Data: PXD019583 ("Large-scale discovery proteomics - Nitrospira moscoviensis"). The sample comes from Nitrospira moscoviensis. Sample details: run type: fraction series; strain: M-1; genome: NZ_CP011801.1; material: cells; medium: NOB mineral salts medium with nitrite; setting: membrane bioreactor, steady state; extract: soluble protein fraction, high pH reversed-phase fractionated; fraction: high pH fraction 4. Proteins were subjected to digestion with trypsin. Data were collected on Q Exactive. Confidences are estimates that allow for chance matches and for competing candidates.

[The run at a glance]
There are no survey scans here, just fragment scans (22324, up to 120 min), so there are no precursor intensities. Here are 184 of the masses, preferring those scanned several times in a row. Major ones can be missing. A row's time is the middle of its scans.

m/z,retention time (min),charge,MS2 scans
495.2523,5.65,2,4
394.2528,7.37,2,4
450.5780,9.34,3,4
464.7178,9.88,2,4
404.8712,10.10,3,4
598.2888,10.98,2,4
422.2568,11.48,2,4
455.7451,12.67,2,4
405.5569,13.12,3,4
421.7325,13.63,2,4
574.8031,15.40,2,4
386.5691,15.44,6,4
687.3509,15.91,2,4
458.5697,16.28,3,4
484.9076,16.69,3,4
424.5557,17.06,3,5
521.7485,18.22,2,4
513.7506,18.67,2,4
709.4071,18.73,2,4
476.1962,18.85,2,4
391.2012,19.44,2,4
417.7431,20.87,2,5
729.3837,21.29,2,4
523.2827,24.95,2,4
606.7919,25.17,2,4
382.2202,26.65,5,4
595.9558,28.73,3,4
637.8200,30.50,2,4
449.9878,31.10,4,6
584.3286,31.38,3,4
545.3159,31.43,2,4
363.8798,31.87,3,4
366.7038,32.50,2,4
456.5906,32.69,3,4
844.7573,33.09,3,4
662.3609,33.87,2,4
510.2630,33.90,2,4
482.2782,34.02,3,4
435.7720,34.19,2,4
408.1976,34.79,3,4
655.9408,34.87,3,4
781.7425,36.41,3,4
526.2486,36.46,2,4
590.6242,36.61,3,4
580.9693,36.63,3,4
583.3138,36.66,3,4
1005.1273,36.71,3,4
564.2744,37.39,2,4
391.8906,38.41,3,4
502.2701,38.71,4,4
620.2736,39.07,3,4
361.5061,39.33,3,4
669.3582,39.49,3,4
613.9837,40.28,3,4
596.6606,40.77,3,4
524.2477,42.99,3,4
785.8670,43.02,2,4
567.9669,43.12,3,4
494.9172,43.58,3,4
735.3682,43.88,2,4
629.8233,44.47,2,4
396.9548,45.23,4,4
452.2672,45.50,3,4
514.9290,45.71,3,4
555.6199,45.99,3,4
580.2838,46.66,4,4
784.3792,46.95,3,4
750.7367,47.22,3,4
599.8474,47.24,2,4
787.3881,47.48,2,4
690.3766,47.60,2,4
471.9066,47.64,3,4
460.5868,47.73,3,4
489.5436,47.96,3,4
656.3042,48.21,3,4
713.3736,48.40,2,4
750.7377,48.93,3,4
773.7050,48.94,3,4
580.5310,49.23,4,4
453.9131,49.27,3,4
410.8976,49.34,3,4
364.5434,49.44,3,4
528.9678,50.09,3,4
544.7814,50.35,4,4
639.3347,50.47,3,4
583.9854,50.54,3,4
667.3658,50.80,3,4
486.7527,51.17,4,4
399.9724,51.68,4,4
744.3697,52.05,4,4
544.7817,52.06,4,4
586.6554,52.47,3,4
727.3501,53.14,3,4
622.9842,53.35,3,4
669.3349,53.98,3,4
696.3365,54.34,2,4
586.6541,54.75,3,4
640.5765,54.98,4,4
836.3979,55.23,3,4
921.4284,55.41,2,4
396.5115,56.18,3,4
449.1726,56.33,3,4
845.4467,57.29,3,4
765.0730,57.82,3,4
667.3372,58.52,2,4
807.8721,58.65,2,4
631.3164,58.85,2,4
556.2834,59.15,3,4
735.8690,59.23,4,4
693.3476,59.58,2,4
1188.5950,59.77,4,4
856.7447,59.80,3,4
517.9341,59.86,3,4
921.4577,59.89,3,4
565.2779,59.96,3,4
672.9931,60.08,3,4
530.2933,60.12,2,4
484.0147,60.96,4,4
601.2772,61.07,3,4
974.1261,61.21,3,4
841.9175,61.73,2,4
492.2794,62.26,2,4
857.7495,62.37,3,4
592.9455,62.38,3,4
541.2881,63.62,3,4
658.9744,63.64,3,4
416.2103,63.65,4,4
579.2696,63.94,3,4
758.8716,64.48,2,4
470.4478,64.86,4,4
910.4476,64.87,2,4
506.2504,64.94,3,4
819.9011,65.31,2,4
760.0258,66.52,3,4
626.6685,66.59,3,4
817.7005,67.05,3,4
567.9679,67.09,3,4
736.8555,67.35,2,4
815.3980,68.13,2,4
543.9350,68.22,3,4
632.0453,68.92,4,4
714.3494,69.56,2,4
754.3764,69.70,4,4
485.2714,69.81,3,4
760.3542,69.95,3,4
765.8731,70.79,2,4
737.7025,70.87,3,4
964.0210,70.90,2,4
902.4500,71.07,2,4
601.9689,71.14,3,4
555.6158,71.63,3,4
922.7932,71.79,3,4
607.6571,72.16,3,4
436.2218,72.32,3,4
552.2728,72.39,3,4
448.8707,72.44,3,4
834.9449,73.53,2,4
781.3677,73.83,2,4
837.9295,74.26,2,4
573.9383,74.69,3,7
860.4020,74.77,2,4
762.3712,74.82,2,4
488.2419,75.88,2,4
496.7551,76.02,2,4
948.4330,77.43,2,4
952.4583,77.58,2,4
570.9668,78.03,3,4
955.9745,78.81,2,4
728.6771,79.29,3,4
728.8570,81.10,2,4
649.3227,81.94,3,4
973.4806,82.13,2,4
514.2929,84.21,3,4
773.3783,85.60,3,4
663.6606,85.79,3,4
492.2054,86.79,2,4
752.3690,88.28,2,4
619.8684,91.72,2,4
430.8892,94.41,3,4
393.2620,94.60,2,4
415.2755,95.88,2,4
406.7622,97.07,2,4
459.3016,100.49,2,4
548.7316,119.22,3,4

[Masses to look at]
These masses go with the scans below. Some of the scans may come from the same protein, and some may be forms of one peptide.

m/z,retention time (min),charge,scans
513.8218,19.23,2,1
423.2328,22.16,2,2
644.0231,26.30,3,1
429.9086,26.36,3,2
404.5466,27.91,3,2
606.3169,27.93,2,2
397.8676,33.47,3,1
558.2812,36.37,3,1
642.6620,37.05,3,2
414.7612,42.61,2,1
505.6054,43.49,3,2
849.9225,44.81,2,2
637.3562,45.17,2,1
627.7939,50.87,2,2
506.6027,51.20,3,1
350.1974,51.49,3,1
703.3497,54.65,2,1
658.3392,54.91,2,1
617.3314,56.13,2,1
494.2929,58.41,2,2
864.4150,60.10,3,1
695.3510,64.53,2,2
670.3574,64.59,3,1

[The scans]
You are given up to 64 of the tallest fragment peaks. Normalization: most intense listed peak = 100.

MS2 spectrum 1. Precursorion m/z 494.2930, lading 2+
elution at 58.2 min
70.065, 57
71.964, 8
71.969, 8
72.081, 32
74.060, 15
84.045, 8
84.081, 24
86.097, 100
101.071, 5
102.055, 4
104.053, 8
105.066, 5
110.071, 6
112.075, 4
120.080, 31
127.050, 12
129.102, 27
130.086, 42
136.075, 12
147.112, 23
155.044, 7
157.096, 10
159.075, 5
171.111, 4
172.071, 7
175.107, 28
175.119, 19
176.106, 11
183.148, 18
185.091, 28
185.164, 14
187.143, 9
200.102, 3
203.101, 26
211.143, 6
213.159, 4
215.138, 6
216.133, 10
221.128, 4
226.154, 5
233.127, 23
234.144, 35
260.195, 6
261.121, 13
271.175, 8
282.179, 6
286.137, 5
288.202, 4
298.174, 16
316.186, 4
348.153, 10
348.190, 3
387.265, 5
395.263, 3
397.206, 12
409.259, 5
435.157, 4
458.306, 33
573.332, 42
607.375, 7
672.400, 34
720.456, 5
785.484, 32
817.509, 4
ID: TTLVDAVLR - 99%
Explained peaks: y1 +R at 175.119 | y2 +L at 288.202 | y3 +V at 387.265 | y4 +A at 458.306 | y5 +D at 573.332 | y6 +V at 672.400 | y7 +L at 785.484 | b2 +TT at 203.101 | b3 +L at 316.186 | y2-NH3 at 271.175 | b2-H2O at 185.091 | b3-H2O at 298.174 | a1 at 74.060 | a2 at 175.107 | int(AV) at 171.111 | int(LV-CO) at 185.164 | int(TL-CO) at 187.143 | int(LV) at 213.159 | int(TL) at 215.138 | int(VDA) at 286.137 | imm(V) at 72.081 | imm(L/I) at 86.097

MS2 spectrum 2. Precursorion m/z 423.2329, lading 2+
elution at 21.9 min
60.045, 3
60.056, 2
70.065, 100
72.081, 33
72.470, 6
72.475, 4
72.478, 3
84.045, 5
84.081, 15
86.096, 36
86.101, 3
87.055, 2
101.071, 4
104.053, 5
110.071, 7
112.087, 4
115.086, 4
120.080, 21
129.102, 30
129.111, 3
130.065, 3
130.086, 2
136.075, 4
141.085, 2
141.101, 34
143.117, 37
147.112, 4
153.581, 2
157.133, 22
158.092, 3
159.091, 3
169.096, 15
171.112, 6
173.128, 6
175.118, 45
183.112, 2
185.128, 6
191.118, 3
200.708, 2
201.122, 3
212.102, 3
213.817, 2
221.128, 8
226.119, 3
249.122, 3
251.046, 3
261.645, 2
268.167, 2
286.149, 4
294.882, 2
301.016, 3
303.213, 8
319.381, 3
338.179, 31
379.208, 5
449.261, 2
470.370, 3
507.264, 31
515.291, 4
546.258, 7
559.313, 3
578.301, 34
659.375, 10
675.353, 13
ID: AVPAGFQR - 95%
Explained peaks: y1 +R at 175.118 | y4 +GFQ at 507.264 | y5 +A at 578.301 | y6 +P at 675.353 | y6++ at 338.179 | b2 +AV at 171.112 | b3 +P at 268.167 | y1-NH3 at 158.092 | y2-NH3 at 286.149 | a2 at 143.117 | int(PA-CO) at 141.101 | int(PA) at 169.096 | int(PAG) at 226.119 | imm(P) at 70.065 | imm(V) at 72.081 | imm(Q-NH3) at 84.045 | imm(Q) at 101.071 | imm(R-NH3) at 112.087 | imm(F) at 120.080

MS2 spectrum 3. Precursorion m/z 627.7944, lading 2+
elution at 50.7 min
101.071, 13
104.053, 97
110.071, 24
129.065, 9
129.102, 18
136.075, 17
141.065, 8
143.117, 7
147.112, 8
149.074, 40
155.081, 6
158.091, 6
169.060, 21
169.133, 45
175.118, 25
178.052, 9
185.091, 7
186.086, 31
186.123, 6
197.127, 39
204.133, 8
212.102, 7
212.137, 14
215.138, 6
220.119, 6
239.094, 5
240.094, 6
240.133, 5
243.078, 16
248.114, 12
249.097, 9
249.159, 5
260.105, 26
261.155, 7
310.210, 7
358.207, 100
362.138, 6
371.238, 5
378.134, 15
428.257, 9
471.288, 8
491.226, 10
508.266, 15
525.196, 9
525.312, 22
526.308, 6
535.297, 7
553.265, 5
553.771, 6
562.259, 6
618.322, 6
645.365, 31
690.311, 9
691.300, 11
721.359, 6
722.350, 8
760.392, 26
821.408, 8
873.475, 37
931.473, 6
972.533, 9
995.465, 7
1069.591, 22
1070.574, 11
ID: MQYDVM(+15.99)IPGGK - 90%
Explained peaks: y1 +K at 147.112 | y2 +G at 204.133 | y3 +G at 261.155 | y4 +P at 358.207 | y5 +I at 471.288 | y6 +M(+15.99) at 618.322 | b2 +MQ at 260.105 | y1-H2O at 129.102 | y2-H2O at 186.123 | y10-H2O++ at 553.265 | b2-NH3 at 243.078 | int(PGG) at 212.102 | int(DVM(+15.99)) at 362.138 | int(YDVM(+15.99)) at 525.196 | imm(Q) at 101.071 | imm(M) at 104.053 | imm(Y) at 136.075 | y10-H2O++ M+1 at 553.771
Likely interfering peptide: GQPVLDGVNSLR [z=2] - y1 at 175.118 | b2 at 186.086 | y6 at 645.365 | y7 at 760.392 | y8 at 873.475 | y10 at 1069.591

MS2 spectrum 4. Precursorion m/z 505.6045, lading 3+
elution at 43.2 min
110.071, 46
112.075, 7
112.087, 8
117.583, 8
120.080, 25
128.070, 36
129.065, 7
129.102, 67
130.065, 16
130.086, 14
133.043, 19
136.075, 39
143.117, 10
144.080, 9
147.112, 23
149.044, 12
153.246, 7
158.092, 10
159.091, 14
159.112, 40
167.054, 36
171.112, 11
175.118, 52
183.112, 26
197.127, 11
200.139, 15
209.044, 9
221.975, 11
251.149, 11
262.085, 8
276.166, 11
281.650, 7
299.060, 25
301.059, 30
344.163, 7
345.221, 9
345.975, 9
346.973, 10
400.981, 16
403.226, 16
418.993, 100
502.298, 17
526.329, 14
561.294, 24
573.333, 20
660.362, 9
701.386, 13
ID: AKNLVGC(+57.02)AQAVVER - 99%
Explained peaks: y1 +R at 175.118 | y3 +VE at 403.226 | y4 +V at 502.298 | y5 +A at 573.333 | y6 +Q at 701.386 | b2 +AK at 200.139 | b5 +NLV at 526.329 | y1-NH3 at 158.092 | b2-NH3 at 183.112 | imm(R-NH3) at 112.087 | imm(C(cam)) at 133.043

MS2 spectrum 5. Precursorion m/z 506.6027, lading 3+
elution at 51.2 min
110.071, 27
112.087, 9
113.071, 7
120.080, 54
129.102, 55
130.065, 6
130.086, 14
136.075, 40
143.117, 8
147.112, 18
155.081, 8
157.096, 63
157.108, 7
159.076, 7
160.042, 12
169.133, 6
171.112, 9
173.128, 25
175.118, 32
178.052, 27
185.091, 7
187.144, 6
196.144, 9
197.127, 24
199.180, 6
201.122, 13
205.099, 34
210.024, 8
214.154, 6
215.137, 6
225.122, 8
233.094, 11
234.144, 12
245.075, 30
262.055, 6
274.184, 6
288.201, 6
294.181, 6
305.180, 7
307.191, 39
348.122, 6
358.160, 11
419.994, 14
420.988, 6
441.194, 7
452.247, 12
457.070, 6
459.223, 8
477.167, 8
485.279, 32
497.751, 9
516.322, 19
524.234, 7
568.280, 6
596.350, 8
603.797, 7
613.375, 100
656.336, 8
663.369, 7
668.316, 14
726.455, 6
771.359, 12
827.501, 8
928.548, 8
ID: TMDELTTIPGVGRK - 99%
Explained peaks: y1 +K at 147.112 | y5 at 516.322 | y6 +P at 613.375 | y6++ at 307.191 | y7 +I at 726.455 | y8 +T at 827.501 | y9 +T at 928.548 | b2 +TM at 233.094 | b3 +D at 348.122 | b4 +E at 477.167 | y1-H2O at 129.102 | y1-NH3 at 130.086 | y6-NH3 at 596.350 | a2 at 205.099 | int(DEL) at 358.160 | imm(R-NH3) at 112.087

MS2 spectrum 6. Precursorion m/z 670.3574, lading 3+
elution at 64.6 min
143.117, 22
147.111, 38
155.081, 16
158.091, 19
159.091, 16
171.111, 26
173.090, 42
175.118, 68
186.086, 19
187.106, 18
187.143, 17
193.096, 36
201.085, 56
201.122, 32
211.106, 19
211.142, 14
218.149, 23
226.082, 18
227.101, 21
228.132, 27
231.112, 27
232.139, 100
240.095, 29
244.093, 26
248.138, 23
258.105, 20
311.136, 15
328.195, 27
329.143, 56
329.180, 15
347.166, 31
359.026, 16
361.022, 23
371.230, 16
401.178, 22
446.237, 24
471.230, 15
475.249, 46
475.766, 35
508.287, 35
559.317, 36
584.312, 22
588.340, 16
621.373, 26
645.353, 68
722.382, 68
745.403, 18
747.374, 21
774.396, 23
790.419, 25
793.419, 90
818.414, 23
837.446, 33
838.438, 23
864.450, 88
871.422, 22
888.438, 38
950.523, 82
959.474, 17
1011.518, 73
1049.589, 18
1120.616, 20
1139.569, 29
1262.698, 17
ID: IGVTHITLDVANEGIEQAK via the M+1 peak - 99%
Explained peaks: y1 +K at 147.111 | y2 +A at 218.149 | y4 +EQ at 475.249 | y5 +I at 588.340 | y6 +G at 645.353 | y7 +E at 774.396 | y8 +N at 888.438 | y9 +A at 959.474 | b2 +IG at 171.111 | b4 +VT at 371.230 | b5 +H at 508.287 | b6 +I at 621.373 | b9 +TLD at 950.523 | b9++ at 475.766 | b10 +V at 1049.589 | b11 +A at 1120.616 | y2-NH3 at 201.122 | y3-H2O at 328.195 | y3-NH3 at 329.180 | y8-NH3 at 871.422 | y9-H2O++ at 471.230 | a2 at 143.117 | int(EQA) at 329.143

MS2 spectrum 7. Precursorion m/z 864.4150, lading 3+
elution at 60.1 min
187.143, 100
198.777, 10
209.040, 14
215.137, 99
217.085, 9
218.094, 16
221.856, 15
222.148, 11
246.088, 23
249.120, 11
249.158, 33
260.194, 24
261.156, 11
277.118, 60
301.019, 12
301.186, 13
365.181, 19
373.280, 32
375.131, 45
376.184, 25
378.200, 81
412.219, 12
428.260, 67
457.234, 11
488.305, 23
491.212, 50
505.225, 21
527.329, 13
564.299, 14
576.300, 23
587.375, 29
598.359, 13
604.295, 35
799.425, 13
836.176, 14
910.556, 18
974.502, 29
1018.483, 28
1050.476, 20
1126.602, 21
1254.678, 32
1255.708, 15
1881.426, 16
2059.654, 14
ID: TIYIPVDNSDHSNTAVDVGVQM(+15.99)AK via the M+1 peak - 30%
Explained peaks: y3 +M(+15.99)AK at 365.181 | y20++ at 1050.476 | b2 +TI at 215.137 | b3 +Y at 378.200 | y3-CH4SO at 301.186 | y8-CH4SO at 799.425 | y20-CH4SO++ at 1018.483 | a2 at 187.143

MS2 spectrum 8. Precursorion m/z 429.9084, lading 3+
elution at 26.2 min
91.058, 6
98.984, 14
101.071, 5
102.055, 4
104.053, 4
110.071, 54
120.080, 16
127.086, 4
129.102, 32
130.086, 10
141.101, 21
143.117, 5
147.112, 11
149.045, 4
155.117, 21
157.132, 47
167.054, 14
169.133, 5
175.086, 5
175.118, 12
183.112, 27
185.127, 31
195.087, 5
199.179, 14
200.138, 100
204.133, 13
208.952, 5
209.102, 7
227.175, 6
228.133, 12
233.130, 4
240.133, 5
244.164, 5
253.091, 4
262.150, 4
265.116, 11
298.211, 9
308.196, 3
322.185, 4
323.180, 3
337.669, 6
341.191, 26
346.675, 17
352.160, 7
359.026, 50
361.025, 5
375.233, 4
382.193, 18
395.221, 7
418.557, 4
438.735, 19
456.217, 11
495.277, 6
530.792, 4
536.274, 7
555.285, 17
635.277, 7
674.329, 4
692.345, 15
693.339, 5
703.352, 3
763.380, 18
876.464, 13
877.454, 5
ID: NIAIIAHVDHGK - 99%
Explained peaks: y1 +K at 147.112 | y2 +G at 204.133 | y3 +H at 341.191 | y4 +D at 456.217 | y5 +V at 555.285 | y6 +H at 692.345 | y6++ at 346.675 | y7 +A at 763.380 | y7++ at 382.193 | y8 +I at 876.464 | y8++ at 438.735 | y9++ +I at 495.277 | y10++ +A at 530.792 | b2 +NI at 228.133 | y1-H2O at 129.102 | y1-NH3 at 130.086 | y3-H2O at 323.180 | y6-H2O at 674.329 | y6-H2O++ at 337.669 | a2 at 200.138 | int(IA-CO) at 157.132 | int(IA) at 185.127 | int(HG) at 195.087 | int(II-CO) at 199.179 | int(AH) at 209.102 | int(II) at 227.175 | int(DH) at 253.091 | int(IAI) at 298.211 | int(IAH) at 322.185 | int(HVD) at 352.160 | imm(H) at 110.071

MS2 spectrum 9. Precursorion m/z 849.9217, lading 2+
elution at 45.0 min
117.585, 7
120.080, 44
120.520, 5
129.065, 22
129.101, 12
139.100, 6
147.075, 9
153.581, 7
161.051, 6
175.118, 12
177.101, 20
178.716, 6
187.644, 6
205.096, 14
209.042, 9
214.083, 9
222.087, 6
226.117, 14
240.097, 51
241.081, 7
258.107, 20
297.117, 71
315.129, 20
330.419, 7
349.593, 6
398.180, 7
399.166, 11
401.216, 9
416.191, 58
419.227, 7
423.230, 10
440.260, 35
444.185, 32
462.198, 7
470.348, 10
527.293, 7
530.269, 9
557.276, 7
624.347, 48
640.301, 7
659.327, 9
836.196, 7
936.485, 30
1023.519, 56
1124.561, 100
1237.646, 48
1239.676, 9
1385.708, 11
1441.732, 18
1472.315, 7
ID: EQGFITSSPQPSPPAR - 99%
Explained peaks: y1 +R at 175.118 | y4 +PPA at 440.260 | y5 +S at 527.293 | y6 +P at 624.347 | y9 +SPQ at 936.485 | y10 +S at 1023.519 | y11 +T at 1124.561 | y12 +I at 1237.646 | y14 +GF at 1441.732 | b2 +EQ at 258.107 | b3 +G at 315.129 | b4 +F at 462.198 | y4-NH3 at 423.230 | b2-H2O at 240.097 | b2-NH3 at 241.081 | b3-H2O at 297.117 | b4-H2O at 444.185 | b5-H2O at 557.276 | int(GF-CO) at 177.101 | int(GF) at 205.096 | int(PQ) at 226.117 | int(GFIT) at 419.227 | imm(F) at 120.080

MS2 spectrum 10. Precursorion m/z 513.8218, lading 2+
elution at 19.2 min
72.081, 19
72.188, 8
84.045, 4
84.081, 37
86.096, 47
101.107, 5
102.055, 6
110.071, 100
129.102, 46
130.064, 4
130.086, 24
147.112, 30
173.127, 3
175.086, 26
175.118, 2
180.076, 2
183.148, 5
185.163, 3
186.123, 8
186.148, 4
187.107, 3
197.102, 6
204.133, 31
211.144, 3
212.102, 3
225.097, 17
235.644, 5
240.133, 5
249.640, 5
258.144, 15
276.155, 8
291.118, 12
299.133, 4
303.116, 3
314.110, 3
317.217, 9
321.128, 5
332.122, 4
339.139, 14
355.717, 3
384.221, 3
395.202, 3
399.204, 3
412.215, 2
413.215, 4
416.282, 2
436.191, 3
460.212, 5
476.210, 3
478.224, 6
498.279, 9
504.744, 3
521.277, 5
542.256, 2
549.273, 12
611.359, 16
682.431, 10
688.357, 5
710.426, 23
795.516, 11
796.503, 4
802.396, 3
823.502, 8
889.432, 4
ID: RQNVIVIGK - 99%
Explained peaks: y1 +K at 147.112 | y2 +G at 204.133 | y3 +I at 317.217 | y4 +V at 416.282 | b3 +RQN at 399.204 | b4 +V at 498.279 | b4++ at 249.640 | b5 +I at 611.359 | b6 +V at 710.426 | b6++ at 355.717 | b7 +I at 823.502 | y1-H2O at 129.102 | y1-NH3 at 130.086 | y2-H2O at 186.123 | y2-NH3 at 187.107 | a6 at 682.431 | a7 at 795.516 | imm(V) at 72.081 | imm(Q-NH3) at 84.045 | imm(K-NH3) at 84.081 | imm(L/I) at 86.096 | imm(K) at 101.107

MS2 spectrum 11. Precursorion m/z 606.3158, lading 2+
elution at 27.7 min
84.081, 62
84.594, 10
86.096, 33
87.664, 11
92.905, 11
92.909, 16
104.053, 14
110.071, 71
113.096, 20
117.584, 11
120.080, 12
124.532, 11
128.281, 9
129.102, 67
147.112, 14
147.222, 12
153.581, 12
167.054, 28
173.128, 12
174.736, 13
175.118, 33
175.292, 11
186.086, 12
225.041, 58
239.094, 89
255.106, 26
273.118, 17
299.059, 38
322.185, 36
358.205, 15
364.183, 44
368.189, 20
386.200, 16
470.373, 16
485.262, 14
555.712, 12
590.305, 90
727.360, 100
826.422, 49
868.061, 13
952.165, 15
ID: GGASLVHGVQMR - 99%
Explained peaks: y1 +R at 175.118 | y5 at 590.305 | y6 +H at 727.360 | y6++ at 364.183 | y7 +V at 826.422 | b3 +GGA at 186.086 | b4 +S at 273.118 | b5 +L at 386.200 | b6 +V at 485.262 | b4-H2O at 255.106 | b5-H2O at 368.189 | a5 at 358.205 | imm(L/I) at 86.096 | imm(M) at 104.053 | imm(H) at 110.071

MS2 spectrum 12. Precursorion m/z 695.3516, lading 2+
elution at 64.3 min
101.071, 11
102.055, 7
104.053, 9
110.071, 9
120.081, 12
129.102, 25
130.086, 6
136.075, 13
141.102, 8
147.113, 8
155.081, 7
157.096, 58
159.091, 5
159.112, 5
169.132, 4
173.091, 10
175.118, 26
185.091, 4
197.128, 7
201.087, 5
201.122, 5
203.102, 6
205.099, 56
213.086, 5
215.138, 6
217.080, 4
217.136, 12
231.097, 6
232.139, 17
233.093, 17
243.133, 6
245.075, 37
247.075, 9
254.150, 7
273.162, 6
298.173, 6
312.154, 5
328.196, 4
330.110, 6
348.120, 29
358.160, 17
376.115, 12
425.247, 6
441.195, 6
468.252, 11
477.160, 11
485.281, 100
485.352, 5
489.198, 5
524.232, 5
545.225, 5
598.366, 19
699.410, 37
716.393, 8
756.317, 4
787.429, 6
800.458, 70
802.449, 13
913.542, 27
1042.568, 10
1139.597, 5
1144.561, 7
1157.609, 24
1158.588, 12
Against scan 5, the neutral mass is about 128.10 Da lighter. Shared peaks include that scan's b2, b3 and b4. Moved by the same mass: scan 5's y6 to 485.281 (y5 here), y7 to 598.366 (y6 here), y8 to 699.410 (y7 here), y9 to 800.458 (y8 here).
ID: TMDELTTIPGVGR - 99%
Explained peaks: y1 +R at 175.118 | y2 +G at 232.139 | y5 +PGV at 485.281 | y6 +I at 598.366 | y7 +T at 699.410 | y8 +T at 800.458 | y9 +L at 913.542 | y10 +E at 1042.568 | y11 +D at 1157.609 | b2 +TM at 233.093 | b3 +D at 348.120 | b4 +E at 477.160 | y5-NH3 at 468.252 | y11-H2O at 1139.597 | b3-H2O at 330.110 | a2 at 205.099 | int(GV-CO) at 129.102 | int(PG) at 155.081 | int(GV) at 157.096 | int(TT-H2O) at 185.091 | int(LT-H2O) at 197.128 | int(TT) at 203.102 | int(LT) at 215.138 | int(DE-CO) at 217.080 | int(EL) at 243.133 | int(DE) at 245.075 | int(MD) at 247.075 | int(PGV) at 254.150 | int(DEL) at 358.160 | int(MDE) at 376.115 | int(MDEL) at 489.198 | imm(E) at 102.055 | imm(M) at 104.053

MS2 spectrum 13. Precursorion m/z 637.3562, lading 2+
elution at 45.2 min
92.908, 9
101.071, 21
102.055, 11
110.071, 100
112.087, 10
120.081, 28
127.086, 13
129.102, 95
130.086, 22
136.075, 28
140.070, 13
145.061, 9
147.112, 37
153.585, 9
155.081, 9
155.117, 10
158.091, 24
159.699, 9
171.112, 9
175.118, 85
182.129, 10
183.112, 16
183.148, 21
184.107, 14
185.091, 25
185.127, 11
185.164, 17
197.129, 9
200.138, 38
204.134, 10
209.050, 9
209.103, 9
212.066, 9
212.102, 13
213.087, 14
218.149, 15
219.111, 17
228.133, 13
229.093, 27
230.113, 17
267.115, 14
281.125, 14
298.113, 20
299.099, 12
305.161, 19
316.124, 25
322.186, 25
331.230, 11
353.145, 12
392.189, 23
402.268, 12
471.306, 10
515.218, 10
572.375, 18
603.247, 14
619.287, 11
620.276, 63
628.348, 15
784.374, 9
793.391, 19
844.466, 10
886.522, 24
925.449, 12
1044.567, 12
ID: QTSAGSGLGLALAK - 99%
Explained peaks: y1 +K at 147.112 | y2 +A at 218.149 | y3 +L at 331.230 | y4 +A at 402.268 | y6 +GL at 572.375 | y10 at 886.522 | b2 +QT at 230.113 | y1-H2O at 129.102 | y1-NH3 at 130.086 | y2-H2O at 200.138 | b2-H2O at 212.102 | b2-NH3 at 213.087 | a1 at 101.071 | parent-H2O++ at 628.348

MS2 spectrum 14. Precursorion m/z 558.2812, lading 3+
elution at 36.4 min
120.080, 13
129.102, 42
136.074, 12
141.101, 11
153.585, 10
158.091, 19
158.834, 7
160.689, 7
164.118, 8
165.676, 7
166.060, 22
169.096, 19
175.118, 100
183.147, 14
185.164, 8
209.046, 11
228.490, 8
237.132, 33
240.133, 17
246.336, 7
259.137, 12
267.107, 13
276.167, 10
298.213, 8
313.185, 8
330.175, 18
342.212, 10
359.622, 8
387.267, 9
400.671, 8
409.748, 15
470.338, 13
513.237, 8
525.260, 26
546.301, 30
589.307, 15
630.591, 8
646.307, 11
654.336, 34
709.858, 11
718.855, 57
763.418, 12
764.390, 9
ID: VHETDSADRFLVAGR - 90%
Explained peaks: y1 +R at 175.118 | y7++ at 409.748 | y10++ +SAD at 546.301 | y12++ +TD at 654.336 | y13++ +E at 718.855 | y14+++ +H at 525.260 | b2 +VH at 237.132 | y1-NH3 at 158.091 | y13-H2O++ at 709.858 | int(HE) at 267.107 | imm(F) at 120.080

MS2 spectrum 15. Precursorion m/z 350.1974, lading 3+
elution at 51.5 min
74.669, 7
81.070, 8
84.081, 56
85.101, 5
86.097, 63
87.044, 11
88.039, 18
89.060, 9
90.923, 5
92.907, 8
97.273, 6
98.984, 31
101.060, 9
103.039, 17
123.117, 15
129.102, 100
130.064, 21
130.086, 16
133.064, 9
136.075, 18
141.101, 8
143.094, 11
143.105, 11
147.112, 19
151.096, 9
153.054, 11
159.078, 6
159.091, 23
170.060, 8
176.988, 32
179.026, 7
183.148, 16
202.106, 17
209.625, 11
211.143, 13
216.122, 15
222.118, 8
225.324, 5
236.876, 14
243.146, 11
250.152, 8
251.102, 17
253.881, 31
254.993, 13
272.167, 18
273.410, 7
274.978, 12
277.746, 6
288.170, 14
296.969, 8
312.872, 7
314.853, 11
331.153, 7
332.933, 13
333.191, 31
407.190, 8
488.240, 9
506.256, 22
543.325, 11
ID: DYKVPLWK - 98%
Explained peaks: y1 +K at 147.112 | y2 +W at 333.191 | y4 +PL at 543.325 | y4++ at 272.167 | b3 +DYK at 407.190 | b4 +V at 506.256 | y1-H2O at 129.102 | y1-NH3 at 130.086 | a1 at 88.039 | a2 at 251.102 | imm(K-NH3) at 84.081 | imm(L/I) at 86.097 | imm(Y) at 136.075 | imm(W) at 159.091

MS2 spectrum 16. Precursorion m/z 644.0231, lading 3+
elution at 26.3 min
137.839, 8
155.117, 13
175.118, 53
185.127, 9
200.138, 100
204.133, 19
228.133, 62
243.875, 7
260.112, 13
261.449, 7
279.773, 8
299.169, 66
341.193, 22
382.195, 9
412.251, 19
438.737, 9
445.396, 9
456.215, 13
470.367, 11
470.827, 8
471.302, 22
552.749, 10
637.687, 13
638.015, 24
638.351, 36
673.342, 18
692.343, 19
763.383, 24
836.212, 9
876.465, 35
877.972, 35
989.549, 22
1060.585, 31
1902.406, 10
Against scan 8, this peptide measures about 642.34 Da heavier. Shared peaks include scan 8's y2, y3, y4, y6, y7, y7++, y8 and y8++.
ID: RTDIRN(+0.98)IAIIAHVDHGK - 75%; RTDIRNIAIIAHVDHGK via the M+1 peak - 15%
Explained peaks for the first candidate: y2 +GK at 204.133 | y3 +H at 341.193 | y4 +D at 456.215 | y6 +HV at 692.343 | y7 +A at 763.383 | y7++ at 382.195 | y8 +I at 876.465 | y8++ at 438.737 | y9 +I at 989.549 | y10 +A at 1060.585 | parent-H2O+++ at 638.015 | parent-NH3+++ at 638.351

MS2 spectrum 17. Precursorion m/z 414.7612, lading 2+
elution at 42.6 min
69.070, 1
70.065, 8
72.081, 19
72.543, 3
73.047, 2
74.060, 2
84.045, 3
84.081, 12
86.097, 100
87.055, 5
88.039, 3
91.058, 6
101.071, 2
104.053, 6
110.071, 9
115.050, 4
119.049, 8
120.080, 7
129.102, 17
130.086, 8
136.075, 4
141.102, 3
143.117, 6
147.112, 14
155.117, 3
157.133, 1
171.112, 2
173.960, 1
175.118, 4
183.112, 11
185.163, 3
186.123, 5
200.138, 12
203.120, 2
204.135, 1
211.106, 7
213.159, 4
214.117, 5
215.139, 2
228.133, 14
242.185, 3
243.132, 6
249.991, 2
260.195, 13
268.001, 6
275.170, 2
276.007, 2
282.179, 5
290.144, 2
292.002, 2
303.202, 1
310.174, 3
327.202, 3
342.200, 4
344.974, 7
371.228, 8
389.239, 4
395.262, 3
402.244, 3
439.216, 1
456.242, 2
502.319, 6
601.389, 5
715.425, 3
ID: LNVIELK - 99%
Explained peaks: y1 +K at 147.112 | y2 +L at 260.195 | y3 +E at 389.239 | y4 +I at 502.319 | y5 +V at 601.389 | y6 +N at 715.425 | b2 +LN at 228.133 | b3 +V at 327.202 | y1-H2O at 129.102 | y1-NH3 at 130.086 | y2-H2O at 242.185 | y3-H2O at 371.228 | b2-NH3 at 211.106 | b3-NH3 at 310.174 | a2 at 200.138 | int(VI-CO) at 185.163 | int(NV-CO) at 186.123 | int(VI) at 213.159 | int(NV) at 214.117 | int(IE-CO) at 215.139 | int(IE) at 243.132 | int(VIE) at 342.200 | int(NVIE) at 456.242 | imm(V) at 72.081 | imm(E-H2O) at 84.045 | imm(K-NH3) at 84.081 | imm(L/I) at 86.097 | imm(N) at 87.055

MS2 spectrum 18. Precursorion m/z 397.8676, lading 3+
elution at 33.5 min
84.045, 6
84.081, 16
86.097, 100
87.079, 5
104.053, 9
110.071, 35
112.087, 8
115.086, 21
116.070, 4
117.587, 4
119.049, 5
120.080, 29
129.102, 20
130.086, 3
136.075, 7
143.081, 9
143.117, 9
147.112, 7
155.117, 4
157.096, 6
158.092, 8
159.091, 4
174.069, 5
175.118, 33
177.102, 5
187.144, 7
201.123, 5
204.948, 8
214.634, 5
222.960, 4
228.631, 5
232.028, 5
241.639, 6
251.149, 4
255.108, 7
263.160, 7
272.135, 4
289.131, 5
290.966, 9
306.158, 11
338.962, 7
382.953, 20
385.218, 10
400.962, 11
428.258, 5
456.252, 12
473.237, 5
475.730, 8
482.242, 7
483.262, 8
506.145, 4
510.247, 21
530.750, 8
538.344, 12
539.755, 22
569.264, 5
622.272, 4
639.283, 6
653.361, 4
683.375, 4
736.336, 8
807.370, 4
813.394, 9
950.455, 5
ID: LDRAPEGFMR - 99%
Explained peaks: y1 +R at 175.118 | y2 +M at 306.158 | y4 +GF at 510.247 | y5 +E at 639.283 | y6 +P at 736.336 | y7 +A at 807.370 | y8++ +R at 482.242 | y9++ +D at 539.755 | b3 +LDR at 385.218 | b4 +A at 456.252 | b4++ at 228.631 | y1-NH3 at 158.092 | y2-NH3 at 289.131 | y8-H2O++ at 473.237 | y9-H2O++ at 530.750 | a2 at 201.123 | a4 at 428.258 | int(DR) at 272.135 | imm(E-H2O) at 84.045 | imm(L/I) at 86.097 | imm(M) at 104.053 | imm(R-NH3) at 112.087 | imm(F) at 120.080

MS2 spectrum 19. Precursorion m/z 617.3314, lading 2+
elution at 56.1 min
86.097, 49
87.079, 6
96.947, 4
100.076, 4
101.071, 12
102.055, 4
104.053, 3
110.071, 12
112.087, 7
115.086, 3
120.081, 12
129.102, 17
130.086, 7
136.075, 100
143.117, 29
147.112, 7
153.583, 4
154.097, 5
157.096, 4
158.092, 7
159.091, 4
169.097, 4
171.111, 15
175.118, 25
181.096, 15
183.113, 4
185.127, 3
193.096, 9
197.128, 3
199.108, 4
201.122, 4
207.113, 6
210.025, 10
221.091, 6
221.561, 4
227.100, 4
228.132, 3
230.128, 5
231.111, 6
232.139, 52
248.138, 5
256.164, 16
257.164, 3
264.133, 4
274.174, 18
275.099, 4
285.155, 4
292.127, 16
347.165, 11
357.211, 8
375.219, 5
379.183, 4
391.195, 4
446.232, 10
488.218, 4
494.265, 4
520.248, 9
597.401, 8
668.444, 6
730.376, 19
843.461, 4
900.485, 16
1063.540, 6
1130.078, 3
ID: VAYGINGLVN(+0.98)GR - 99%
Explained peaks: y1 +R at 175.118 | y2 +G at 232.139 | y3 +N(+0.98) at 347.165 | y4 +V at 446.232 | y7 +NGL at 730.376 | y8 +I at 843.461 | y9 +G at 900.485 | y10 +Y at 1063.540 | b2 +VA at 171.111 | b4 +YG at 391.195 | y1-NH3 at 158.092 | a2 at 143.117 | int(YG-CO) at 193.096 | int(YG) at 221.091 | int(IN) at 228.132 | int(GIN) at 285.155 | int(AYG) at 292.127 | imm(L/I) at 86.097 | imm(R-NH3) at 112.087 | imm(Y) at 136.075

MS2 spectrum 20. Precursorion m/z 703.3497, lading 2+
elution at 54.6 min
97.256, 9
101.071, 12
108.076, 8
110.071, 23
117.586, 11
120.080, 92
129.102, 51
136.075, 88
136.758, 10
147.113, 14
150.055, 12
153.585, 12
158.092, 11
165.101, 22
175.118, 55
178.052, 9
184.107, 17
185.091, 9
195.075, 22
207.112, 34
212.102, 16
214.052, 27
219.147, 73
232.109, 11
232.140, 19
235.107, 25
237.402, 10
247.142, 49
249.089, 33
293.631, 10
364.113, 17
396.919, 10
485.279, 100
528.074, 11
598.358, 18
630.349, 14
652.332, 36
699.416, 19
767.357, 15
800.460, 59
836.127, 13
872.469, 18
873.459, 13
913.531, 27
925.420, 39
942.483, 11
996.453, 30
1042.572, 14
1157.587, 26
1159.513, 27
Relative to scan 12, the neutral mass is about 16.00 Da heavier. The peaks in common include scan 12's y2, y5, y6, y7, y8, y9, y10 and y11. Shifted by that mass: that scan's b2 to 249.089, b3 to 364.113.
ID: TM(+15.99)DELTTIPGVGR - 99%
Explained peaks: y1 +R at 175.118 | y2 +G at 232.140 | y5 +PGV at 485.279 | y6 +I at 598.358 | y7 +T at 699.416 | y8 +T at 800.460 | y9 +L at 913.531 | y10 +E at 1042.572 | y11 +D at 1157.587 | b2 +TM(+15.99) at 249.089 | b3 +D at 364.113 | y1-NH3 at 158.092 | b2-CH4SO at 185.091

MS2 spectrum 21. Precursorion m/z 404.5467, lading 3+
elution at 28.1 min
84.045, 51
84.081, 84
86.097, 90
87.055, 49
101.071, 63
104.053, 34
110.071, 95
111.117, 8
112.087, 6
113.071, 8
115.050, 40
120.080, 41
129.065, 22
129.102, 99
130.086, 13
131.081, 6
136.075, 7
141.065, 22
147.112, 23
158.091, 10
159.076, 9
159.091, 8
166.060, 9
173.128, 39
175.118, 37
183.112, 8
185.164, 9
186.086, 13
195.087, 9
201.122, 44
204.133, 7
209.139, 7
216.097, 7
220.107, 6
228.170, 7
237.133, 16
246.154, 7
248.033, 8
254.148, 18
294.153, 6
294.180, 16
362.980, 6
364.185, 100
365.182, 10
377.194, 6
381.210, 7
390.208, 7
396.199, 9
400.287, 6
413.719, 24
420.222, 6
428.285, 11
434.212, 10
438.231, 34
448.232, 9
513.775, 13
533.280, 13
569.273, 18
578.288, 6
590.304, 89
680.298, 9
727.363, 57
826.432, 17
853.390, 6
Same neutral mass as scan 11, at another charge and at about the same time. Recurring here: scan 11's b3, y1, y5, y6, y6++ and y7.
ID: GGASLVHGVQMR - 99%
Explained peaks: y1 +R at 175.118 | y3 +QM at 434.212 | y4 +V at 533.280 | y5 +G at 590.304 | y6 +H at 727.363 | y6++ at 364.185 | y7 +V at 826.432 | y7++ at 413.719 | y9++ +SL at 513.775 | b2 +GG at 115.050 | b3 +A at 186.086 | a2 at 87.055 | a3 at 158.091 | int(GA) at 129.065 | int(AS-CO) at 131.081 | int(AS-H2O) at 141.065 | int(AS) at 159.076 | int(SL-CO) at 173.128 | int(SL-H2O) at 183.112 | int(HG) at 195.087 | int(SL) at 201.122 | int(VH-CO) at 209.139 | int(GAS) at 216.097 | int(VH) at 237.133 | int(VHG) at 294.153 | imm(Q-NH3) at 84.045 | imm(L/I) at 86.097 | imm(Q) at 101.071 | imm(M) at 104.053 | imm(H) at 110.071 | imm(R-NH3) at 112.087

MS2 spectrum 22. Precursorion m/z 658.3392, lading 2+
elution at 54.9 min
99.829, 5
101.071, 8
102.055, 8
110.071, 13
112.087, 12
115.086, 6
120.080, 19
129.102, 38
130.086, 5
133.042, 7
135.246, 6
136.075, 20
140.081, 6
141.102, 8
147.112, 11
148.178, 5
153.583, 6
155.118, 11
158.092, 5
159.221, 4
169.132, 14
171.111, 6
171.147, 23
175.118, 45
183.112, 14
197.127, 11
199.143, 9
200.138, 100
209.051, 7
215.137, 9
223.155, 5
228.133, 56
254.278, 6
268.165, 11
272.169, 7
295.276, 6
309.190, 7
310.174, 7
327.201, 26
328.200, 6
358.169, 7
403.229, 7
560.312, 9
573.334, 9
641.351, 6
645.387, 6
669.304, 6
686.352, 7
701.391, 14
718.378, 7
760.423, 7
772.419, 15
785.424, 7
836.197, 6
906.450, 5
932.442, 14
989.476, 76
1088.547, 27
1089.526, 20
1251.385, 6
Against scan 4, this peptide measures about 199.13 Da lighter. Shared peaks include that scan's y1, y3, y5 and y6. Moved by the same mass: that scan's b5 to 327.201 (b3 here).
ID: NLVGC(+57.02)AQAVVER - 99%
Explained peaks: y1 +R at 175.118 | y3 +VE at 403.229 | y5 +AV at 573.334 | y6 +Q at 701.391 | y7 +A at 772.419 | y9 +GC(+57.02) at 989.476 | y10 +V at 1088.547 | b2 +NL at 228.133 | b3 +V at 327.201 | y1-NH3 at 158.092 | b3-H2O at 309.190 | b3-NH3 at 310.174 | a2 at 200.138 | int(AV) at 171.111 | int(VV-CO) at 171.147 | int(VV) at 199.143 | imm(Q) at 101.071 | imm(E) at 102.055 | imm(R-NH3) at 112.087 | imm(C(cam)) at 133.042

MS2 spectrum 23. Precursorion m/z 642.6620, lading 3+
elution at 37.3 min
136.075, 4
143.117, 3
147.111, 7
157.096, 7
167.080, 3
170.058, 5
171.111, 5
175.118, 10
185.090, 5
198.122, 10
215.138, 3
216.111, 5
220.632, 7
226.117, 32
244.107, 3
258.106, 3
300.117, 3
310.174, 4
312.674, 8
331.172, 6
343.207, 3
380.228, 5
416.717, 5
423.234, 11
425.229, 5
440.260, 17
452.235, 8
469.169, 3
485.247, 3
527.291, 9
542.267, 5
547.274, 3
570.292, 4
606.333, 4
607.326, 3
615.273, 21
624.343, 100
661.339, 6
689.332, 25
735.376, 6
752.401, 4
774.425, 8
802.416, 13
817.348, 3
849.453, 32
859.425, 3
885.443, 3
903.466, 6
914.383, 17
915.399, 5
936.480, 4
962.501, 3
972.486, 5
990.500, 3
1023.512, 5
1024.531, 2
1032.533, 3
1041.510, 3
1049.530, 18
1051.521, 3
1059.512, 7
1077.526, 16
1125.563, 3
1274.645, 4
Relative to scan 9, this peptide measures about 227.14 Da heavier. The peaks in common include scan 9's y1, y4, y5, y6, y9 and y10. Shifted by that mass: that scan's b2 to 485.247 (b4 here), b3 to 542.267 (b5 here), b4 to 689.332 (b6 here).
ID: AREQGFITSSPQPSPPAR - 99%
Explained peaks: y1 +R at 175.118 | y3 +PA at 343.207 | y4 +P at 440.260 | y4++ at 220.632 | y5 +S at 527.291 | y6 +P at 624.343 | y6++ at 312.674 | y7 +Q at 752.401 | y8 +P at 849.453 | y8++ at 425.229 | y9 +S at 936.480 | y10 +S at 1023.512 | b4 at 485.247 | b5 +G at 542.267 | b6 +F at 689.332 | b7 +I at 802.416 | b8 +T at 903.466 | b8++ at 452.235 | b9 +S at 990.500 | b10 +S at 1077.526 | y4-NH3 at 423.234 | y6-H2O at 606.333 | y7-NH3 at 735.376 | y8-NH3++ at 416.717 | b8-H2O at 885.443 | b9-H2O at 972.486 | b10-H2O at 1059.512 | a6 at 661.339 | a7 at 774.425 | a9 at 962.501 | a10 at 1049.530 | int(SP-CO) at 157.096 | int(SP-H2O) at 167.080 | int(SP) at 185.090 | int(PQ-CO) at 198.122 | int(IT) at 215.138 | int(PQ) at 226.117 | int(EQ) at 258.106

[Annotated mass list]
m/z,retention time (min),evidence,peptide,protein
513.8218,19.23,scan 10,RQNVIVIGK,bipA
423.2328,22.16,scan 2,AVPAGFQR,Putative Universal stress protein UspA (Modular protein) (A0A0K2G7V8)
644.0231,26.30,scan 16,RTDIRN(+0.98)IAIIAHVDHGK (uncertain),bipA
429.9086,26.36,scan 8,NIAIIAHVDHGK,bipA
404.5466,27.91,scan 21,GGASLVHGVQMR,4-carboxymuconolactone decarboxylase (A0A0K2G6C1)
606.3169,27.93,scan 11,GGASLVHGVQMR,4-carboxymuconolactone decarboxylase (A0A0K2G6C1)
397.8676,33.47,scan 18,LDRAPEGFMR,Putative Universal stress protein UspA (Modular protein) (A0A0K2G7V8)
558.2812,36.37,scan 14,VHETDSADRFLVAGR,bipA
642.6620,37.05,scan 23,AREQGFITSSPQPSPPAR,ureB
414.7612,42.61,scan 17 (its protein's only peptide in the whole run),LNVIELK,zraR (rests on one peptide)
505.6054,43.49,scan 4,AKNLVGC(+57.02)AQAVVER,nth
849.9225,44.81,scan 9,EQGFITSSPQPSPPAR,ureB
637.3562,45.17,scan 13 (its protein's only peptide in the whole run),QTSAGSGLGLALAK,histidine kinase (A0A0K2GCH3) (rests on one peptide)
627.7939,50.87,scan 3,MQYDVM(+15.99)IPGGK,Uncharacterized protein (A0A0K2GIZ3)
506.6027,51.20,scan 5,TMDELTTIPGVGRK,nth
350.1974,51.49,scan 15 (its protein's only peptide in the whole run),DYKVPLWK,Putative Patatin-like phospholipase (A0A0K2GER8) (rests on one peptide)
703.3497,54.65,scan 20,TM(+15.99)DELTTIPGVGR,nth
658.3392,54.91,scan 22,NLVGC(+57.02)AQAVVER,nth
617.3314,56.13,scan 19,VAYGINGLVN(+0.98)GR,ureB
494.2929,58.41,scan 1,TTLVDAVLR,bipA
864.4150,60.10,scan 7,TIYIPVDNSDHSNTAVDVGVQM(+15.99)AK via the M+1 peak (only a guess),"Putative Universal stress protein UspA (Modular protein) (A0A0K2G7V8), if the peptide is right"
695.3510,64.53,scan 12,TMDELTTIPGVGR,nth
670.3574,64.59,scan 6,IGVTHITLDVANEGIEQAK via the M+1 peak,Putative Universal stress protein UspA (Modular protein) (A0A0K2G7V8)

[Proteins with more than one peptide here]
- Scans 1, 8, 10, 14 and 16: 5 peptides of Large ribosomal subunit assembly factor BipA (bipA, A0A0K2GJ89). These scans cover residues 11-36, 243-251 and 356-370 of its 618 residues.
- Scans 2, 6 and 18: 3 peptides of Putative Universal stress protein UspA (Modular protein) (NITMOv2_0498, A0A0K2G7V8). These scans cover residues 531-538, 634-643 and 657-675 of its 701 residues. Scan 7 may belong here too.
- Scans 4, 5, 12, 20 and 22: 4 peptides of Endonuclease III (nth, A0A0K2GC23). These scans cover residues 96-109 and 117-130 of its 221 residues.
- Scans 9, 19 and 23: 3 peptides of Urease subunit beta (ureB, A0A0K2G9Q4). These scans cover residues 119-130 and 144-161 of its 164 residues.